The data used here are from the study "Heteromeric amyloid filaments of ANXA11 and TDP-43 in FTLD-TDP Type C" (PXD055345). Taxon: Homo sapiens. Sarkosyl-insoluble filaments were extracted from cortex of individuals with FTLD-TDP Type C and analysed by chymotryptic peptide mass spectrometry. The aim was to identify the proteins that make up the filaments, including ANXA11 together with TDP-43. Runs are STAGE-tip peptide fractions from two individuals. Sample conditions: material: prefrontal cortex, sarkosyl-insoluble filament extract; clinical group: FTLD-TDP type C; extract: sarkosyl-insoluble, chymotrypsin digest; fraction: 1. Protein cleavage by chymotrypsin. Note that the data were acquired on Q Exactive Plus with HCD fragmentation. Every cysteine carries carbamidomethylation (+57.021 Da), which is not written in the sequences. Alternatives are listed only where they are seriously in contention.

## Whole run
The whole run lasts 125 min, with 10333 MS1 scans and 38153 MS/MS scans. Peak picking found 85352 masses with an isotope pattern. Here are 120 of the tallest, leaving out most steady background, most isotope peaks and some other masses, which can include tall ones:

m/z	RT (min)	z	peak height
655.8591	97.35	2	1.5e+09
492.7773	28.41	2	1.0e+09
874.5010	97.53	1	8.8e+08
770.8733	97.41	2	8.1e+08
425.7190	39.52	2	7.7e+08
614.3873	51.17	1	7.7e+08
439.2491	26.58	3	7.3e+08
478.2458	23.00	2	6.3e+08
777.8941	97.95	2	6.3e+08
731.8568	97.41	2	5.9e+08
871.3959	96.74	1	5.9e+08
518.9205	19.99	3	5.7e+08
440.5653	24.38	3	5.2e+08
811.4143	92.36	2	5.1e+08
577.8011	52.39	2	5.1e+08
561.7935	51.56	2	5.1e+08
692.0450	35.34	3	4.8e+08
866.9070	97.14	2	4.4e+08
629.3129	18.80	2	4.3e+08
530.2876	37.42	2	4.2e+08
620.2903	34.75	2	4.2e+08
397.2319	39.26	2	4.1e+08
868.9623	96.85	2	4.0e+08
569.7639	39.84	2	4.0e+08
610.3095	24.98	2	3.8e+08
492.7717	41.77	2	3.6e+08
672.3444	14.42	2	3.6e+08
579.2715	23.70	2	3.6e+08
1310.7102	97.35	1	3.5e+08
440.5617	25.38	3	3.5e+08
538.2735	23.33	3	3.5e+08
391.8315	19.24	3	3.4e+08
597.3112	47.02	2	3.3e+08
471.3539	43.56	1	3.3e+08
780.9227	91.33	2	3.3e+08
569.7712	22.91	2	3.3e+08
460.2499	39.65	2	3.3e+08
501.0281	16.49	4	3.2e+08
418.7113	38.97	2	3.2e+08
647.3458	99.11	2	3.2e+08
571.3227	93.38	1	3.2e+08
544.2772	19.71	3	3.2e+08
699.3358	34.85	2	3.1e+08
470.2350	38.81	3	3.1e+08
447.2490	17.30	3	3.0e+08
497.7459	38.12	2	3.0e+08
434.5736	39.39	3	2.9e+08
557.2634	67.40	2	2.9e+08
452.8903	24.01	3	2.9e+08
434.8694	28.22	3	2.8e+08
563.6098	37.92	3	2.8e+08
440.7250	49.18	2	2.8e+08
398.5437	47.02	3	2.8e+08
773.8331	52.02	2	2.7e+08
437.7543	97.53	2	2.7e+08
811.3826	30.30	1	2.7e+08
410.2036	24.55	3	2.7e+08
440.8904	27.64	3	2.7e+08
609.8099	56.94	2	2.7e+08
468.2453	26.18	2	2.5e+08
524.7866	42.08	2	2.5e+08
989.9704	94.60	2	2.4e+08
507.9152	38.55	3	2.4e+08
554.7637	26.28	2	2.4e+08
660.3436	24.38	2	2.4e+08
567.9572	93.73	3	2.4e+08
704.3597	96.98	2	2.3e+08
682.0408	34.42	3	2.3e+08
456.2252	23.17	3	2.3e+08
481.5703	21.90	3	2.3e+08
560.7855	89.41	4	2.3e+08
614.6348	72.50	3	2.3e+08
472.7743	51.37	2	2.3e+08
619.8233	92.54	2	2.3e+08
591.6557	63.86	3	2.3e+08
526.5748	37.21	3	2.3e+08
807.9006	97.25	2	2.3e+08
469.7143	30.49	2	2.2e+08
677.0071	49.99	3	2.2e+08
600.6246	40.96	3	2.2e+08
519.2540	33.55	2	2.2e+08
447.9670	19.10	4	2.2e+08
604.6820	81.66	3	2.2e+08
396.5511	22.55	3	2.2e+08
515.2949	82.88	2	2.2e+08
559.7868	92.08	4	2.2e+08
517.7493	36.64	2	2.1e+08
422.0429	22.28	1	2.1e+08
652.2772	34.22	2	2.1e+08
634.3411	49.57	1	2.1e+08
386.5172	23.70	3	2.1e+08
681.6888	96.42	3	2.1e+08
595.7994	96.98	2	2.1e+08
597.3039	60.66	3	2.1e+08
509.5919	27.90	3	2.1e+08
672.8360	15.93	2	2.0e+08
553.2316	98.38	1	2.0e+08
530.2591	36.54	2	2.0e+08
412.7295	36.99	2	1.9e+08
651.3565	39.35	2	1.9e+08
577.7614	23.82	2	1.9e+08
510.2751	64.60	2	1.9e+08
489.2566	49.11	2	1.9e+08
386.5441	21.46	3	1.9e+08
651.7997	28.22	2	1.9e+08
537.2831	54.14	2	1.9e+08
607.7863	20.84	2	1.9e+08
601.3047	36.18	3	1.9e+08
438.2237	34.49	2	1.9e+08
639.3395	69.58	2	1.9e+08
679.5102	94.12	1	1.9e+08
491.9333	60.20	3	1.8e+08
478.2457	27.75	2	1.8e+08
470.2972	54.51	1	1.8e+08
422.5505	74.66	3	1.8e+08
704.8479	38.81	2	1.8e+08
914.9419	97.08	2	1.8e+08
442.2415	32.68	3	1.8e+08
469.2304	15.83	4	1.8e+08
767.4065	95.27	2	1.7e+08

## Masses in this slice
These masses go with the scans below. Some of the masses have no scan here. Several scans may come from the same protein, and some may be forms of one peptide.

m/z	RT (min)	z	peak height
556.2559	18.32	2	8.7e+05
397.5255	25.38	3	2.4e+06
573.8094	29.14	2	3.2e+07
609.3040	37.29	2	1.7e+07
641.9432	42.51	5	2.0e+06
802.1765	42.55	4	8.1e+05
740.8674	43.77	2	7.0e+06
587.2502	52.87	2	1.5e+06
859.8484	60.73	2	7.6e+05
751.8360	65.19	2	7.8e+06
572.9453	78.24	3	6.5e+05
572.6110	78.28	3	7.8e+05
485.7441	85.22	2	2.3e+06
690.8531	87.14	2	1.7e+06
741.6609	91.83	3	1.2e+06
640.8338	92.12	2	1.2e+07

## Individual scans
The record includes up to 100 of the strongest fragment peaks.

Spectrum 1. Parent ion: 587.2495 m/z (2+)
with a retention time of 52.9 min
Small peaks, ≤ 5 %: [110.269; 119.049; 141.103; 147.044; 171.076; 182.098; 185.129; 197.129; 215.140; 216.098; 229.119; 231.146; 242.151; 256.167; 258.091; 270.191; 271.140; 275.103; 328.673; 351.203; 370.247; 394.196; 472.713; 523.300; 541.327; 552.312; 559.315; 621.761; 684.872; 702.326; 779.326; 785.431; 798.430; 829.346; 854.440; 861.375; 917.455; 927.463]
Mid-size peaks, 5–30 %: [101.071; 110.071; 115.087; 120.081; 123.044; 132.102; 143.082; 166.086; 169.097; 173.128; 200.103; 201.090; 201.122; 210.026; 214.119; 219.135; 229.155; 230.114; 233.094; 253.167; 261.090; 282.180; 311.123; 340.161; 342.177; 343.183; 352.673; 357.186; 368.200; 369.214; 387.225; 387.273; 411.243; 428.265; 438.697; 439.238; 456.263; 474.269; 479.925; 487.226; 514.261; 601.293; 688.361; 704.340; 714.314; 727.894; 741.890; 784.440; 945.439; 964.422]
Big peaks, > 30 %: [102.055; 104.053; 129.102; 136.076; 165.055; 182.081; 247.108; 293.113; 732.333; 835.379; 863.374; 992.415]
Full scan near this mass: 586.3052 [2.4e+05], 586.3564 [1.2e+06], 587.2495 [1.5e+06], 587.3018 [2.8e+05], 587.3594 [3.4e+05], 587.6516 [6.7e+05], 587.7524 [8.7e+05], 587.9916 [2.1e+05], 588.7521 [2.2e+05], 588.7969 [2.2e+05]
Fragment annotation: 182.081 is y1; 311.123 is y2; 270.191 is b2; 514.261 is b4; 601.293 is b5; 732.333 is b6; 863.374 is b7; 992.415 is b8; 293.113 is y2-H2O; 253.167 is b2-NH3; 704.340 is a6; 835.379 is a7; 964.422 is a8; 102.055 is Imm-E; 104.053 is Imm-M; 136.076 is Imm-Y
Putative peptide: LREDSMMEY, 0.99

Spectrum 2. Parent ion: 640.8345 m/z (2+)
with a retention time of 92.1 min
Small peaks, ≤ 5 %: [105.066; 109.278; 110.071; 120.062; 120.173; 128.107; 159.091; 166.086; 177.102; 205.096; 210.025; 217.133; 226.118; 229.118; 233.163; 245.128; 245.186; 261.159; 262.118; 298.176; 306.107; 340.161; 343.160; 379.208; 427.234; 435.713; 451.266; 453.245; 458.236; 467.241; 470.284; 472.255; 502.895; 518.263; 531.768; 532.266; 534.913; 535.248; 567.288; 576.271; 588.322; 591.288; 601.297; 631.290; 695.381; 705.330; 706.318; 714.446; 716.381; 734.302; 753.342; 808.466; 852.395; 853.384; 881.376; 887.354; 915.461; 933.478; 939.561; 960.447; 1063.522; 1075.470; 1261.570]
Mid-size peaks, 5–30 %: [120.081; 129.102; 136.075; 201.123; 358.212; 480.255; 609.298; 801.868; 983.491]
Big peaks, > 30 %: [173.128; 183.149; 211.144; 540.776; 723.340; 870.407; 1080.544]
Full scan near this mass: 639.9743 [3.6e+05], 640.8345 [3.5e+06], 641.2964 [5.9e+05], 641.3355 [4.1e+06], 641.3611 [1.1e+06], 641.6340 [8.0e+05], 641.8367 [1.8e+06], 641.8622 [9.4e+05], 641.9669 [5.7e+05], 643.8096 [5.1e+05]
Fragment annotation: 166.086 is y1; 379.208 is y3; 480.255 is y4; 609.298 is y5; 723.340 is y6; 870.407 is y7; 983.491 is y8; 1080.544 is y9; 540.776 is y9++; 201.123 is b2; 298.176 is b3; 591.288 is y5-H2O; 705.330 is y6-H2O; 706.318 is y6-NH3; 852.395 is y7-H2O; 853.384 is y7-NH3; 1063.522 is y9-NH3; 531.768 is y9-H2O++; 532.266 is y9-NH3++; 173.128 is a2; 183.149 is int IP-CO; 211.144 is int IP; 233.163 is int IF-CO; 261.159 is int IF; 262.118 is int FN; 358.212 is int PIF; 472.255 is int PIFN; 601.297 is int PIFNE; 120.081 is Imm-F
Putative peptide: SIPIFNETGRF, 0.99

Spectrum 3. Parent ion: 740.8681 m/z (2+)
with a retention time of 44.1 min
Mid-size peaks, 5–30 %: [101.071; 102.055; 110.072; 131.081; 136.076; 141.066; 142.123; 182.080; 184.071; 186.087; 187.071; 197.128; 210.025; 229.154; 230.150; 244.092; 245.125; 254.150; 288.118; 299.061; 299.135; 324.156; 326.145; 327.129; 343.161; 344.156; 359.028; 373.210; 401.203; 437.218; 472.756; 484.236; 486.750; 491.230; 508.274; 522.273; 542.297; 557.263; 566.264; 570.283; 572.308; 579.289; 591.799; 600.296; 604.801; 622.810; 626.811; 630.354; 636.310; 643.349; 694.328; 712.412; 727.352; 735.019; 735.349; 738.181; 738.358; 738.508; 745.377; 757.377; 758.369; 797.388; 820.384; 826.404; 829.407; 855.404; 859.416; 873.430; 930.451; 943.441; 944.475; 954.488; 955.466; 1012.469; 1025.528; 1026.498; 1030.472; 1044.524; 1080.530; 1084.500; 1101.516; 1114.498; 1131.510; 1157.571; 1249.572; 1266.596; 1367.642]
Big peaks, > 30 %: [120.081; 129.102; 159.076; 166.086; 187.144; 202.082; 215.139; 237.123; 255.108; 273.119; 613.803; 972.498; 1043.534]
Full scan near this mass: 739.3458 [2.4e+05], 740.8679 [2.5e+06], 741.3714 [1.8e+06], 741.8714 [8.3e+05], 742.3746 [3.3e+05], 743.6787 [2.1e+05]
Fragment annotation: 166.086 is y1; 237.123 is y2; 324.156 is y3; 1080.530 is y10; 1266.596 is y12; 1367.642 is y13; 215.139 is b2; 401.203 is b4; 745.377 is b7; 873.430 is b8; 437.218 is b8++; 972.498 is b9; 486.750 is b9++; 1043.534 is b10; 522.273 is b10++; 1157.571 is b11; 579.289 is b11++; 622.810 is b12++; 1249.572 is y12-NH3; 197.128 is b2-H2O; 254.150 is b3-H2O; 484.236 is b5-H2O; 954.488 is b9-H2O; 955.466 is b9-NH3; 1025.528 is b10-H2O; 570.283 is b11-H2O++; 613.803 is b12-H2O++; 187.144 is a2; 373.210 is a4; 131.081 is int TG-CO; 141.066 is int TG-H2O; 159.076 is int TG; 184.071 is int NS-H2O; 186.087 is int AN; 187.071 is int GE; 202.082 is int NS; 230.150 is int TK; 244.092 is int DQ; 255.108 is int ANS-H2O; 273.119 is int ANS; 288.118 is int TGE; 343.161 is int DQV; 344.156 is int ANSA; 101.071 is Imm-Q; 102.055 is Imm-E; 120.081 is Imm-F
Putative peptide: ITGETKDQVANSAF, 0.85; alternatively ITGESKEQVANSAF, 0.15

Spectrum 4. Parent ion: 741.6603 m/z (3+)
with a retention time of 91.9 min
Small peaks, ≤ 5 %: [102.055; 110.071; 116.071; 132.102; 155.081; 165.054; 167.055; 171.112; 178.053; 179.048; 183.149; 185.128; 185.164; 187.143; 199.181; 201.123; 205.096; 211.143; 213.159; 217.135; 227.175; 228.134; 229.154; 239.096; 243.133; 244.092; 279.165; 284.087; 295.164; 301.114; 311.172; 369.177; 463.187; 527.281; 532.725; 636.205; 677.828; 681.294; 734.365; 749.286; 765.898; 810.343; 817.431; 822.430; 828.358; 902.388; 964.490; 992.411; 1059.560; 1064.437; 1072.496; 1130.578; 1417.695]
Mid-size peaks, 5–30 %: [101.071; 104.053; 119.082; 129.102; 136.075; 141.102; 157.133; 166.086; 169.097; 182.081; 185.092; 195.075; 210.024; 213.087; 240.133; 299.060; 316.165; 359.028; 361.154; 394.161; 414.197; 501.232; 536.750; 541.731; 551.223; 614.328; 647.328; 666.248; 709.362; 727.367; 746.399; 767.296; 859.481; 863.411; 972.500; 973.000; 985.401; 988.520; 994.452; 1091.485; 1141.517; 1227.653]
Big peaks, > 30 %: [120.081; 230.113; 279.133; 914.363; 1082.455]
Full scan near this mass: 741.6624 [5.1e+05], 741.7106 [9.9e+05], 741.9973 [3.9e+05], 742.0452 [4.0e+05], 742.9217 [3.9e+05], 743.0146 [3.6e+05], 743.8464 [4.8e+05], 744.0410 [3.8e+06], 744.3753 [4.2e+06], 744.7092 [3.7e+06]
Fragment annotation: nothing assigned
Putative peptide: unassigned

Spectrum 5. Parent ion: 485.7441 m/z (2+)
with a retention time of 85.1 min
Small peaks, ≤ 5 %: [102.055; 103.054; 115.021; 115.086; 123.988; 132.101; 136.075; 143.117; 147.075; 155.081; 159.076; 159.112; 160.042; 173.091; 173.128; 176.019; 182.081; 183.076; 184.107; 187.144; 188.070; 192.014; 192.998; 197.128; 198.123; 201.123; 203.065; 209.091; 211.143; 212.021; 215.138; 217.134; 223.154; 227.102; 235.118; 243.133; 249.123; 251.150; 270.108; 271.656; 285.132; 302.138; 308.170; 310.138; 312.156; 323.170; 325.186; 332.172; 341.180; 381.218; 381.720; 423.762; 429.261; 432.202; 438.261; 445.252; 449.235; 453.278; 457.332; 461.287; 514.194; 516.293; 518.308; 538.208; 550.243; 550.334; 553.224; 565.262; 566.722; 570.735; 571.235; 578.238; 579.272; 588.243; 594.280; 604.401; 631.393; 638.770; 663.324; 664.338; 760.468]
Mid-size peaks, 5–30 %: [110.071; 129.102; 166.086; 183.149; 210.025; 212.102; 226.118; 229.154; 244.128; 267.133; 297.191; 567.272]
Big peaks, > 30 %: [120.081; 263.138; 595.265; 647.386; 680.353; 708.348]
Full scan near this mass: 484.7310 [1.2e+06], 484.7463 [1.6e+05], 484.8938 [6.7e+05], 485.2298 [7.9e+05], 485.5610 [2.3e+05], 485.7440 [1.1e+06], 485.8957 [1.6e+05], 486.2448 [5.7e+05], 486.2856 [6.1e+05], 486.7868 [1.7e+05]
Fragment annotation: 166.086 is y1; 263.138 is y2; 432.202 is b4; 595.265 is b5; 708.348 is b6; 578.238 is b5-NH3; 567.272 is a5; 680.353 is a6; 183.149 is int IP-CO; 211.143 is int IP; 120.081 is Imm-F; 136.075 is Imm-Y
Putative peptide: RMSGYIPF, 0.65; alternatively other, 0.35

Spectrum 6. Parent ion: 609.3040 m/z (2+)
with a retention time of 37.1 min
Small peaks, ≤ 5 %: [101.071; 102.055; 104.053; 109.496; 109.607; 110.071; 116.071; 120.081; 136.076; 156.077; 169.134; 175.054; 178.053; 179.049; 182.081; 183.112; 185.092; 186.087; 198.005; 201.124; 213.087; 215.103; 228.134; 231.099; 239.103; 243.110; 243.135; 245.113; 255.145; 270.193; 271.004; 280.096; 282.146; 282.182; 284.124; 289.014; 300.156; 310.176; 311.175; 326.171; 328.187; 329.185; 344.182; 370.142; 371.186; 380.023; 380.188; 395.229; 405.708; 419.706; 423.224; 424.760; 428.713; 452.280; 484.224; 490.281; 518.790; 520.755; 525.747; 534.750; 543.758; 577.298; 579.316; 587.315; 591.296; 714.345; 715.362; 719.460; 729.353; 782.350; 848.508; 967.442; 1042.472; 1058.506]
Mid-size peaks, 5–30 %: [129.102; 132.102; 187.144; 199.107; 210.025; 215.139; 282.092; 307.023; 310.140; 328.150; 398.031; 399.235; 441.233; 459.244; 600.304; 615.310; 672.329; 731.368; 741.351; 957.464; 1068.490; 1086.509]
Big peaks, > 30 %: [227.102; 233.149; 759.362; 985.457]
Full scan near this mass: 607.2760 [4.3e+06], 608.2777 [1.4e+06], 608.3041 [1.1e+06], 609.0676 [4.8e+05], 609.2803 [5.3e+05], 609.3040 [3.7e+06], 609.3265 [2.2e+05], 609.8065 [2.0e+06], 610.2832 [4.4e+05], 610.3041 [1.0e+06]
Fragment annotation: 132.102 is y1; 233.149 is y2; 459.244 is y4; 270.193 is b2; 399.235 is b3; 615.310 is b5; 672.329 is b6; 759.362 is b7; 380.188 is b7++; 428.713 is b8++; 985.457 is b9; 1086.509 is b10; 543.758 is b10++; 215.139 is y2-H2O; 344.182 is y3-H2O; 441.233 is y4-H2O; 741.351 is b7-H2O; 371.186 is b7-H2O++; 419.706 is b8-H2O++; 967.442 is b9-H2O; 484.224 is b9-H2O++; 1068.490 is b10-H2O; 534.750 is b10-H2O++; 587.315 is a5; 731.368 is a7; 957.464 is a9; 1058.506 is a10; 600.304 is parent-H2O++; 185.092 is int SP; 199.107 is int PE-CO; 213.087 is int ET-H2O; 227.102 is int PE; 231.099 is int ET; 243.135 is int LE; 310.140 is int PET-H2O; 328.150 is int PET; 102.055 is Imm-E
Putative peptide: RLESEGSPETL, 0.99

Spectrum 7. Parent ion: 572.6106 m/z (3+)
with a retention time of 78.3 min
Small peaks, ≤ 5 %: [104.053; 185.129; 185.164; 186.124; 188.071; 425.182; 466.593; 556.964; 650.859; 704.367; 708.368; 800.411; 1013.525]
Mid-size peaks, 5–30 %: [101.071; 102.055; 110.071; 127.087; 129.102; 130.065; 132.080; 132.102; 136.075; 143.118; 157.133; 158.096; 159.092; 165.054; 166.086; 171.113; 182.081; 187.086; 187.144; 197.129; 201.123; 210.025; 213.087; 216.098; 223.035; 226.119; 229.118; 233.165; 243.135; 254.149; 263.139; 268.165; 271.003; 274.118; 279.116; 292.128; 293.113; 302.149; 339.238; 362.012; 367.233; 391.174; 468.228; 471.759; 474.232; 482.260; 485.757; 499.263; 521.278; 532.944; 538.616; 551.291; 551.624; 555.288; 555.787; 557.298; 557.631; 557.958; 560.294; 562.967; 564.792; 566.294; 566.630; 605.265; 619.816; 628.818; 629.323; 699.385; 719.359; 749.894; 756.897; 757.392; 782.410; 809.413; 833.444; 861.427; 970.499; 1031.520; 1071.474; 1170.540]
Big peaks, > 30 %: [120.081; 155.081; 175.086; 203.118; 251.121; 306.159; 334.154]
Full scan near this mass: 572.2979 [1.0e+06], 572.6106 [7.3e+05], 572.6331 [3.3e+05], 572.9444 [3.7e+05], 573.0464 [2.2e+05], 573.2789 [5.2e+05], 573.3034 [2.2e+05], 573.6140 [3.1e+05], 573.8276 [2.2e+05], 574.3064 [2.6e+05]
Fragment annotation: 182.081 is y1; 605.265 is y5; 1071.474 is y9; 1170.540 is y10; 719.359 is y13++; 279.116 is b2; 861.427 is b8; 292.128 is y2-H2O; 293.113 is y2-NH3; 251.121 is a2; 268.165 is int PGL; 367.233 is int PGLV; 482.260 is int PGLVD; 101.071 is Imm-Q; 104.053 is Imm-M; 110.071 is Imm-H; 120.081 is Imm-F; 136.075 is Imm-Y
Putative peptide: FMPGLVDTHIHASQY, 0.90

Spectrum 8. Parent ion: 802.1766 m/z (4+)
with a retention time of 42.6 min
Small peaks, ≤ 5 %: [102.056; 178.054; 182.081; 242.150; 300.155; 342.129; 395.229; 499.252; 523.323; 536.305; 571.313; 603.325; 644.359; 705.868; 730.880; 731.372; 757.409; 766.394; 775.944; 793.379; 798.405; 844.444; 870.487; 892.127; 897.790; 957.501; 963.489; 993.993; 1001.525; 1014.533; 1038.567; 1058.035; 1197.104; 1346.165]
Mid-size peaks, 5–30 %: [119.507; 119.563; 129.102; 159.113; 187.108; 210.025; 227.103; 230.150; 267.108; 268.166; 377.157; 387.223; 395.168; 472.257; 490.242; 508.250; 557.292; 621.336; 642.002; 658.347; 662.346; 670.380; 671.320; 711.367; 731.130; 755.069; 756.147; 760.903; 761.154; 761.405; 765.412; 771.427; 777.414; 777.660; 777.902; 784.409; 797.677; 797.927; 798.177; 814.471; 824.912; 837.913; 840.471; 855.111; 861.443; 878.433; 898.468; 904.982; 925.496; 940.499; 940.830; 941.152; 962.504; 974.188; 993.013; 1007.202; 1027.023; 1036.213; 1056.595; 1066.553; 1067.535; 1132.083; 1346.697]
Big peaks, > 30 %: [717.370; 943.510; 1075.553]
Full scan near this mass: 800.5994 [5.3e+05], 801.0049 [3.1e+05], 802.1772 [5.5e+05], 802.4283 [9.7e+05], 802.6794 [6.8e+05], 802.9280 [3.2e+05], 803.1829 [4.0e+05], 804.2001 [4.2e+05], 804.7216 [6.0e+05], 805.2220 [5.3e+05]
Fragment annotation: 395.229 is y3; 523.323 is y4; 775.944 is y12++; 840.471 is y13++; 904.982 is y14++; 962.504 is y15++; 642.002 is y15+++; 1027.023 is y16++; 1075.553 is y17++; 717.370 is y17+++; 1132.083 is y18++; 755.069 is y18+++; 1346.165 is y22++; 897.790 is y22+++; 940.499 is y23+++; 974.188 is y24+++; 730.880 is y24++++; 1007.202 is y25+++; 1036.213 is y26+++; 777.414 is y26++++; 187.108 is b2; 387.223 is b4; 644.359 is b6; 814.471 is b8; 943.510 is b9; 472.257 is b9++; 1056.595 is b10; 766.394 is b20+++; 1066.553 is y17-H2O++; 268.166 is b3-H2O; 925.496 is b9-H2O; 1038.567 is b10-H2O; 159.113 is a2; 797.677 is parent-H2O++++; 797.927 is parent-NH3++++; 227.103 is int PE; 230.150 is int TK; 300.155 is int EGL; 342.129 is int PED; 102.056 is Imm-E; 731.130 is y24++++ M+1; 777.660 is y26++++ M+1; 798.177 is parent-NH3++++ M+1; 940.830 is y23+++ M+1
Putative peptide: VSVTKEGLELPEDEEEKKKQEEKKTKF, 0.99

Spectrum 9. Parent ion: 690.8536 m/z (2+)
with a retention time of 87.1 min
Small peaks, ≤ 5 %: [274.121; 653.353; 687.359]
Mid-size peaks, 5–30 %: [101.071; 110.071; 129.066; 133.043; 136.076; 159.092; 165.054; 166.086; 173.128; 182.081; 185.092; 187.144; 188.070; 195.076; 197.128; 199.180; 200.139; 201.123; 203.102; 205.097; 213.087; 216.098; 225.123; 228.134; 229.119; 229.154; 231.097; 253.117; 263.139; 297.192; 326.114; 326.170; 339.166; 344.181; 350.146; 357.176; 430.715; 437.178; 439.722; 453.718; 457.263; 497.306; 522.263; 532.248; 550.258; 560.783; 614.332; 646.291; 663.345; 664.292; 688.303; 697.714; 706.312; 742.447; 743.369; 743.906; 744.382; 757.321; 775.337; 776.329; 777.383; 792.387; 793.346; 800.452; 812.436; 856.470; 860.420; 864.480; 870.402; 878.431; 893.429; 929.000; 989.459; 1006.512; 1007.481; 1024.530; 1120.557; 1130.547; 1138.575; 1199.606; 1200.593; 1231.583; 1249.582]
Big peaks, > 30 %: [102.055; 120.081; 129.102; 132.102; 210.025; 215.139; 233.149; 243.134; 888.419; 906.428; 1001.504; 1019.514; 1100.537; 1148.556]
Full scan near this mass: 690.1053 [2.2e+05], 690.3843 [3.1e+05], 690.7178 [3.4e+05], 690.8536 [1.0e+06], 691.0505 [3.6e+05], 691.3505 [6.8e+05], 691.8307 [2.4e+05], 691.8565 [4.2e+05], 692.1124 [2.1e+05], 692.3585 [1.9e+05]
Fragment annotation: 132.102 is y1; 233.149 is y2; 1024.530 is y9; 1138.575 is y10; 243.134 is b2; 357.176 is b3; 706.312 is b6; 793.346 is b7; 906.428 is b8; 453.718 is b8++; 1019.514 is b9; 1148.556 is b10; 344.181 is y3-H2O; 457.263 is y4-H2O; 1006.512 is y9-H2O; 1120.557 is y10-H2O; 560.783 is y10-H2O++; 225.123 is b2-H2O; 339.166 is b3-H2O; 688.303 is b6-H2O; 775.337 is b7-H2O; 888.419 is b8-H2O; 1001.504 is b9-H2O; 1130.547 is b10-H2O; 1231.583 is b11-H2O; 102.055 is a1; 215.139 is a2; 878.431 is a8; 173.128 is int SI-CO; 185.092 is int PD-CO; 200.139 is int IN-CO; 201.123 is int SI; 203.102 is int ET-CO; 213.087 is int PD; 228.134 is int IN; 231.097 is int ET; 350.146 is int PDH; 437.178 is int PDHS; 550.258 is int PDHSI; 663.345 is int PDHSII; 110.071 is Imm-H
Putative peptide: EINPDHSIIETL, 0.99

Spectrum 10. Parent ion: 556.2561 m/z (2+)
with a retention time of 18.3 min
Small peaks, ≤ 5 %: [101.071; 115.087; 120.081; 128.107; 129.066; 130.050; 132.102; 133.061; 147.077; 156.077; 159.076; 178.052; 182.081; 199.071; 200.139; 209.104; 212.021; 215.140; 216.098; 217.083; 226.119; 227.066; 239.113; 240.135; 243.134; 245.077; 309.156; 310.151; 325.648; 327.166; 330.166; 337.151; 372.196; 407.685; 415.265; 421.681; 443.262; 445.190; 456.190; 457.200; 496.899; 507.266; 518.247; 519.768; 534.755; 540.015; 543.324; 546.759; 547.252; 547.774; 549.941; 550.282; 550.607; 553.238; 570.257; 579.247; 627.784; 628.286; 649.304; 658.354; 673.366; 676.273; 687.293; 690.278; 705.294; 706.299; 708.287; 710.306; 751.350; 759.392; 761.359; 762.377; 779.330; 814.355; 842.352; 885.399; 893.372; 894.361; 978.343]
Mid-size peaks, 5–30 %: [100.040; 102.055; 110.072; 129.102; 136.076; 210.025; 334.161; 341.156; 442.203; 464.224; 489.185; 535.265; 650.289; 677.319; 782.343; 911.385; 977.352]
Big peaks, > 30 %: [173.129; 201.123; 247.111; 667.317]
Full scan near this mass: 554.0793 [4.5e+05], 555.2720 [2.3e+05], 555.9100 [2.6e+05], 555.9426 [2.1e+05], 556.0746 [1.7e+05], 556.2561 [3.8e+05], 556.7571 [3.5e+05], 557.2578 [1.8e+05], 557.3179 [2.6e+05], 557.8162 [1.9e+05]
Fragment annotation: 133.061 is y1; 341.156 is y3; 442.203 is y4; 570.257 is y5; 667.317 is y6; 334.161 is y6++; 782.343 is y7; 911.385 is y8; 456.190 is y8++; 201.123 is b2; 330.166 is b3; 445.190 is b4; 553.238 is y5-NH3; 649.304 is y6-H2O; 650.289 is y6-NH3; 325.648 is y6-NH3++; 893.372 is y8-H2O; 894.361 is y8-NH3; 173.129 is a2; 547.252 is parent-H2O++; 209.104 is int HA; 215.140 is int LE-CO; 217.083 is int ED-CO; 226.119 is int PQ; 227.066 is int ED-H2O; 239.113 is int TH; 243.134 is int LE; 245.077 is int ED; 309.156 is int PQT-H2O; 310.151 is int THA; 327.166 is int PQT; 464.224 is int PQTH; 535.265 is int PQTHA; 101.071 is Imm-Q; 102.055 is Imm-E; 110.072 is Imm-H
Putative peptide: SLEDPQTHAN, 0.99

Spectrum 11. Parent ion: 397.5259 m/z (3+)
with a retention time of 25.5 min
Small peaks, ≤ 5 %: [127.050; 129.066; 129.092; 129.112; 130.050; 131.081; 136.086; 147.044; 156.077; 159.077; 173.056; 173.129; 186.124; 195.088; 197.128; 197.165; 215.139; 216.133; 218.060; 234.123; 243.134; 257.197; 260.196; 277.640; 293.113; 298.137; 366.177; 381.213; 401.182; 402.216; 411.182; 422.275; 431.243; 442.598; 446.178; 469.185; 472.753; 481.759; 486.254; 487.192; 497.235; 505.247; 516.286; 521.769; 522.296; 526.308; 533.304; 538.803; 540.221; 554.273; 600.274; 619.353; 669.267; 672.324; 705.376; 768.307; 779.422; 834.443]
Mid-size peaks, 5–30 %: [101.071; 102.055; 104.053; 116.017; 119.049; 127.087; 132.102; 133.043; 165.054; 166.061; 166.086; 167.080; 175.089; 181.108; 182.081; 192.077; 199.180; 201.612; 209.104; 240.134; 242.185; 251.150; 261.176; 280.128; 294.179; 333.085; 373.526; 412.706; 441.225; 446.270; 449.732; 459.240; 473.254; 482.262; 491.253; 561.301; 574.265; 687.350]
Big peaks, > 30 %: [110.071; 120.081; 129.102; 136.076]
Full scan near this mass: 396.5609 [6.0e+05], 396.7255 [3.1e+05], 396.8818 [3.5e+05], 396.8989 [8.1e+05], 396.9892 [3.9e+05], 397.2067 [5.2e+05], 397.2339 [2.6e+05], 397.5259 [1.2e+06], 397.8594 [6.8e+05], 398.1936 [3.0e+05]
Fragment annotation: 182.081 is y1; 242.185 is b2; 402.216 is b3; 201.612 is b3++; 459.240 is b4; 574.265 is b5; 687.350 is b6; 412.706 is b7++; 505.247 is b9++; 293.113 is y2-NH3; 487.192 is y4-NH3; 600.274 is y5-NH3; 431.243 is a4; 333.085 is int CGD; 366.177 is int DIH; 101.071 is Imm-Q; 110.071 is Imm-H; 133.043 is Imm-C(cam); 136.076 is Imm-Y
Putative peptide: KICGDIHGQY, 0.99

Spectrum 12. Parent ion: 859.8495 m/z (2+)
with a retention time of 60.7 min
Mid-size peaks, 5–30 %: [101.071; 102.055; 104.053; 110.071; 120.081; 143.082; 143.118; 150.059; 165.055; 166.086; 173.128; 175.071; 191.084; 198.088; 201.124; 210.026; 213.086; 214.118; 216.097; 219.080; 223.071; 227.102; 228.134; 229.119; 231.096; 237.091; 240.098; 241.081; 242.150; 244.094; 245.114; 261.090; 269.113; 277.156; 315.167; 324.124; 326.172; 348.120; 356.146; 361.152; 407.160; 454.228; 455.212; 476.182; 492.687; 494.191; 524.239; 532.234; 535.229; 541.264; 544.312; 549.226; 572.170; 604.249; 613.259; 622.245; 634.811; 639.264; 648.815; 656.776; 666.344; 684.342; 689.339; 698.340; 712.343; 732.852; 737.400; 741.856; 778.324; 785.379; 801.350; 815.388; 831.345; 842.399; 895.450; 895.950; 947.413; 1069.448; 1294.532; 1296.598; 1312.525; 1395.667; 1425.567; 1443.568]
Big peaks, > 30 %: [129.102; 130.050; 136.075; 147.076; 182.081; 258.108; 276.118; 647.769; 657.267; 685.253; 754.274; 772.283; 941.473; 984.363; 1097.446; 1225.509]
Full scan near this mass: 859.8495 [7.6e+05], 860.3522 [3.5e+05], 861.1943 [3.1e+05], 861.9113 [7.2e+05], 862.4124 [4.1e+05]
Fragment annotation: 147.076 is y1; 276.118 is y2; 407.160 is y3; 494.191 is y4; 622.245 is y5; 947.413 is y8; 572.170 is b5; 685.253 is b6; 772.283 is b7; 984.363 is b9; 492.687 is b9++; 1097.446 is b10; 549.226 is b10++; 1225.509 is b11; 613.259 is b11++; 1312.525 is b12; 656.776 is b12++; 1443.568 is b13; 130.050 is y1-NH3; 258.108 is y2-H2O; 476.182 is y4-H2O; 754.274 is b7-H2O; 1294.532 is b12-H2O; 647.769 is b12-H2O++; 1425.567 is b13-H2O; 1069.448 is a10; 173.128 is int LS-CO; 191.084 is int SM-CO; 198.088 is int QS-H2O; 201.124 is int LS; 213.086 is int PD; 216.097 is int QS; 219.080 is int SM; 228.134 is int GGL; 229.119 is int DL; 242.150 is int LQ; 261.090 is int ME; 315.167 is int GGLS; 326.172 is int PDL; 348.120 is int SME; 454.228 is int PDLQ; 541.264 is int PDLQS; 101.071 is Imm-Q; 102.055 is Imm-E; 104.053 is Imm-M; 110.071 is Imm-H
Putative peptide: CCHGGLSPDLQSMEQ, 0.99

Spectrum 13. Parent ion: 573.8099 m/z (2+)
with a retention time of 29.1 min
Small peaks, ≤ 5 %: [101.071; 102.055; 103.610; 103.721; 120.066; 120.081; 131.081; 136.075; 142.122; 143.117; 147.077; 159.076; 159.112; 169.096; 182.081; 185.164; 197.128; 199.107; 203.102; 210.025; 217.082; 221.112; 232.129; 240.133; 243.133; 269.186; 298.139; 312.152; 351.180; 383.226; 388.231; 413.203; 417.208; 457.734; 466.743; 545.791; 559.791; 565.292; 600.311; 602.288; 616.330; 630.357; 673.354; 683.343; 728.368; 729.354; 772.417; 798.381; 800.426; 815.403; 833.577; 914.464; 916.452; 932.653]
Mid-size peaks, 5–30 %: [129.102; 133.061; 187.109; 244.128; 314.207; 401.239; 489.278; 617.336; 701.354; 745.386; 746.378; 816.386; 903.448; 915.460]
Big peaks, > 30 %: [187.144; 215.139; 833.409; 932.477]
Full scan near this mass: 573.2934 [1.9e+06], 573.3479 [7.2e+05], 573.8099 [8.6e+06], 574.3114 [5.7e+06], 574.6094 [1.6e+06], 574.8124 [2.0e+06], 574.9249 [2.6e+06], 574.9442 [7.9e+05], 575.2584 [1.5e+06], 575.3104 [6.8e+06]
Fragment annotation: 133.061 is y1; 232.129 is y2; 388.231 is y3; 489.278 is y4; 617.336 is y5; 746.378 is y6; 833.409 is y7; 417.208 is y7++; 932.477 is y8; 466.743 is y8++; 215.139 is b2; 314.207 is b3; 401.239 is b4; 600.311 is y5-NH3; 728.368 is y6-H2O; 729.354 is y6-NH3; 815.403 is y7-H2O; 816.386 is y7-NH3; 914.464 is y8-H2O; 915.460 is y8-NH3; 457.734 is y8-H2O++; 197.128 is b2-H2O; 383.226 is b4-H2O; 187.144 is a2; 565.292 is parent-NH3++; 159.112 is int VS-CO; 169.096 is int VS-H2O; 187.109 is int VS; 217.082 is int SE; 101.071 is Imm-Q; 102.055 is Imm-E
Putative peptide: TLVSEQTRVN, 0.99

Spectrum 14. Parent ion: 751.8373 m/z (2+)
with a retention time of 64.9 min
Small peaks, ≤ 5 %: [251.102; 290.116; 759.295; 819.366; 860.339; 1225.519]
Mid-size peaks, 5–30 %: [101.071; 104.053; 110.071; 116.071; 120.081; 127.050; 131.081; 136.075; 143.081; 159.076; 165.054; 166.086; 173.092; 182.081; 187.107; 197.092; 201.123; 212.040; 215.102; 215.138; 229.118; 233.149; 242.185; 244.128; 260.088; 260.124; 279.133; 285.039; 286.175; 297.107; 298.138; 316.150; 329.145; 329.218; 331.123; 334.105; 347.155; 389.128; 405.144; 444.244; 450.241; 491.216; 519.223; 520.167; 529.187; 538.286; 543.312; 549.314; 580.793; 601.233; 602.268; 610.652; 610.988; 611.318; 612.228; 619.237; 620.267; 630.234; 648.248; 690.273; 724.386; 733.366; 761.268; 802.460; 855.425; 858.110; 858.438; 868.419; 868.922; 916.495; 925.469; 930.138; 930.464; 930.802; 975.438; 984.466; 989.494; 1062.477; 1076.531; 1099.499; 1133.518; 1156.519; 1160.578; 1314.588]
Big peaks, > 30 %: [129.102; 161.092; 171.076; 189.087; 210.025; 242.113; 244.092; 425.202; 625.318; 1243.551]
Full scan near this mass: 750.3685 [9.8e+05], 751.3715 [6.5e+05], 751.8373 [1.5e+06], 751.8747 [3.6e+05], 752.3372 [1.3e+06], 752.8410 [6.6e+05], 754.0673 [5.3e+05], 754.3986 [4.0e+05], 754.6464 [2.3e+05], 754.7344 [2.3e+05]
Fragment annotation: 182.081 is y1; 297.107 is y2; 425.202 is y3; 538.286 is y4; 625.318 is y5; 724.386 is y6; 855.425 is y7; 984.466 is y8; 1099.499 is y9; 1156.519 is y10; 1243.551 is y11; 1314.588 is y12; 189.087 is b2; 260.124 is b3; 347.155 is b4; 648.248 is b7; 171.076 is b2-H2O; 242.113 is b3-H2O; 329.145 is b4-H2O; 630.234 is b7-H2O; 761.268 is b8-H2O; 860.339 is b9-H2O; 161.092 is a2; 131.081 is int SA-CO; 159.076 is int SA; 187.107 is int VS; 201.123 is int SL; 242.185 is int LK; 244.128 is int KD; 260.088 is int SGD; 329.218 is int SLK; 331.123 is int ASGD; 389.128 is int SGDE; 444.244 is int SLKD; 104.053 is Imm-M; 136.075 is Imm-Y
Putative peptide: TSASGDEMVSLKDY, 0.99

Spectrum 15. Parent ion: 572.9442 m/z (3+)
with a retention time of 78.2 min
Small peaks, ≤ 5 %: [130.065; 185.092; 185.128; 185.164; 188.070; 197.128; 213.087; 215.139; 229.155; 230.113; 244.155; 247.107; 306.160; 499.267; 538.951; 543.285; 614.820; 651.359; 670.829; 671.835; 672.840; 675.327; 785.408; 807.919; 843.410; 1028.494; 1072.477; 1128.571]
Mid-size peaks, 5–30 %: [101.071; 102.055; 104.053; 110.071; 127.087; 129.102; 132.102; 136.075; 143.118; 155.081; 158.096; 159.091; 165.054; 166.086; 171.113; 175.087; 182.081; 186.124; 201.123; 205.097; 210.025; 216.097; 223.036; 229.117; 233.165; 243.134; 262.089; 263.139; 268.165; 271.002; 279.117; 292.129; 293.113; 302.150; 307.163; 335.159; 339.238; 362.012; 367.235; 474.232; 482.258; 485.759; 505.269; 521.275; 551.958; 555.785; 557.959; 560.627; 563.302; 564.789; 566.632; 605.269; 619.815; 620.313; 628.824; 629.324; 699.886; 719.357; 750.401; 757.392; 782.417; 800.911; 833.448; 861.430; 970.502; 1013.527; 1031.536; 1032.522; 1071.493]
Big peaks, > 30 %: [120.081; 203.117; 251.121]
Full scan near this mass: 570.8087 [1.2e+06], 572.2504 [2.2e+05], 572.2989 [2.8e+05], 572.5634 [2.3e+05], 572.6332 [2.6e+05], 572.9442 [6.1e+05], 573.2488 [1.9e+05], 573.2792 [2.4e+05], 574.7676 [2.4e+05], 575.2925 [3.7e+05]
Fragment annotation: 182.081 is y1; 605.269 is y5; 1071.493 is y9; 670.829 is y12++; 719.357 is y13++; 279.117 is b2; 861.430 is b8; 292.129 is y2-H2O; 293.113 is y2-NH3; 843.410 is b8-H2O; 251.121 is a2; 268.165 is int PGL; 367.235 is int PGLV; 482.258 is int PGLVD; 101.071 is Imm-Q; 104.053 is Imm-M; 110.071 is Imm-H; 120.081 is Imm-F; 136.075 is Imm-Y
Putative peptide: FMPGLVDTHIHASQY with an M+1 precursor, 0.90

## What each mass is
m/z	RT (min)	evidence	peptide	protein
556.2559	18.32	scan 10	SLEDPQTHAN	HSP90AA1
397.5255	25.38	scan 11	KICGDIHGQY	PPP1CB (or a close relative)
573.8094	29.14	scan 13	TLVSEQTRVN	RPL27A
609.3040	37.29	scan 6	RLESEGSPETL	HACD3
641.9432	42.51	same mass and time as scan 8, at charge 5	VSVTKEGLELPEDEEEKKKQEEKKTKF	HSP90AA1
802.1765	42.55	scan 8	VSVTKEGLELPEDEEEKKKQEEKKTKF	HSP90AA1
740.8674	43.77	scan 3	ITGETKDQVANSAF	HSP90AA1 (or a close relative)
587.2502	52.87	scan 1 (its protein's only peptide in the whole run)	LREDSMMEY	RDX (rests on one peptide)
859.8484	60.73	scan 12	CCHGGLSPDLQSMEQ	PPP1CB (or a close relative)
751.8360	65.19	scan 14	TSASGDEMVSLKDY	HSP90AA1
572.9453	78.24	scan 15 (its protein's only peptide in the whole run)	FMPGLVDTHIHASQY with an M+1 precursor	GDA (rests on one peptide)
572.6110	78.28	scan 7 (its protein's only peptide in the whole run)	FMPGLVDTHIHASQY	GDA (rests on one peptide)
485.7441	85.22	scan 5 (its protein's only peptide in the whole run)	RMSGYIPF (uncertain)	SFXN5, if the peptide is right (rests on one peptide)
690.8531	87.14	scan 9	EINPDHSIIETL	HSP90AA1
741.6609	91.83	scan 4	unlabelled	-
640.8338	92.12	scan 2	SIPIFNETGRF	HACD3

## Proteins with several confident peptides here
- Scans 2 and 6: 2 peptides of Very-long-chain (3R)-3-hydroxyacyl-CoA dehydratase 3 (HACD3, Q9P035). These scans cover residues 132-142 and 300-310 of its 362 residues.
- Scans 3, 8, 9, 10 and 14: 5 peptides of Heat shock protein HSP 90-alpha (HSP90AA1, P07900). These scans cover residues 467-480, 494-507, 542-568, 635-646 and 677-686 of its 732 residues. 1 of the peptides could also come from a close relative.
- Scans 11 and 12: 2 peptides of Serine/threonine-protein phosphatase PP1-beta catalytic subunit (PPP1CB, P62140). These scans cover residues 59-68 and 170-184 of its 327 residues. Each could also come from a close relative.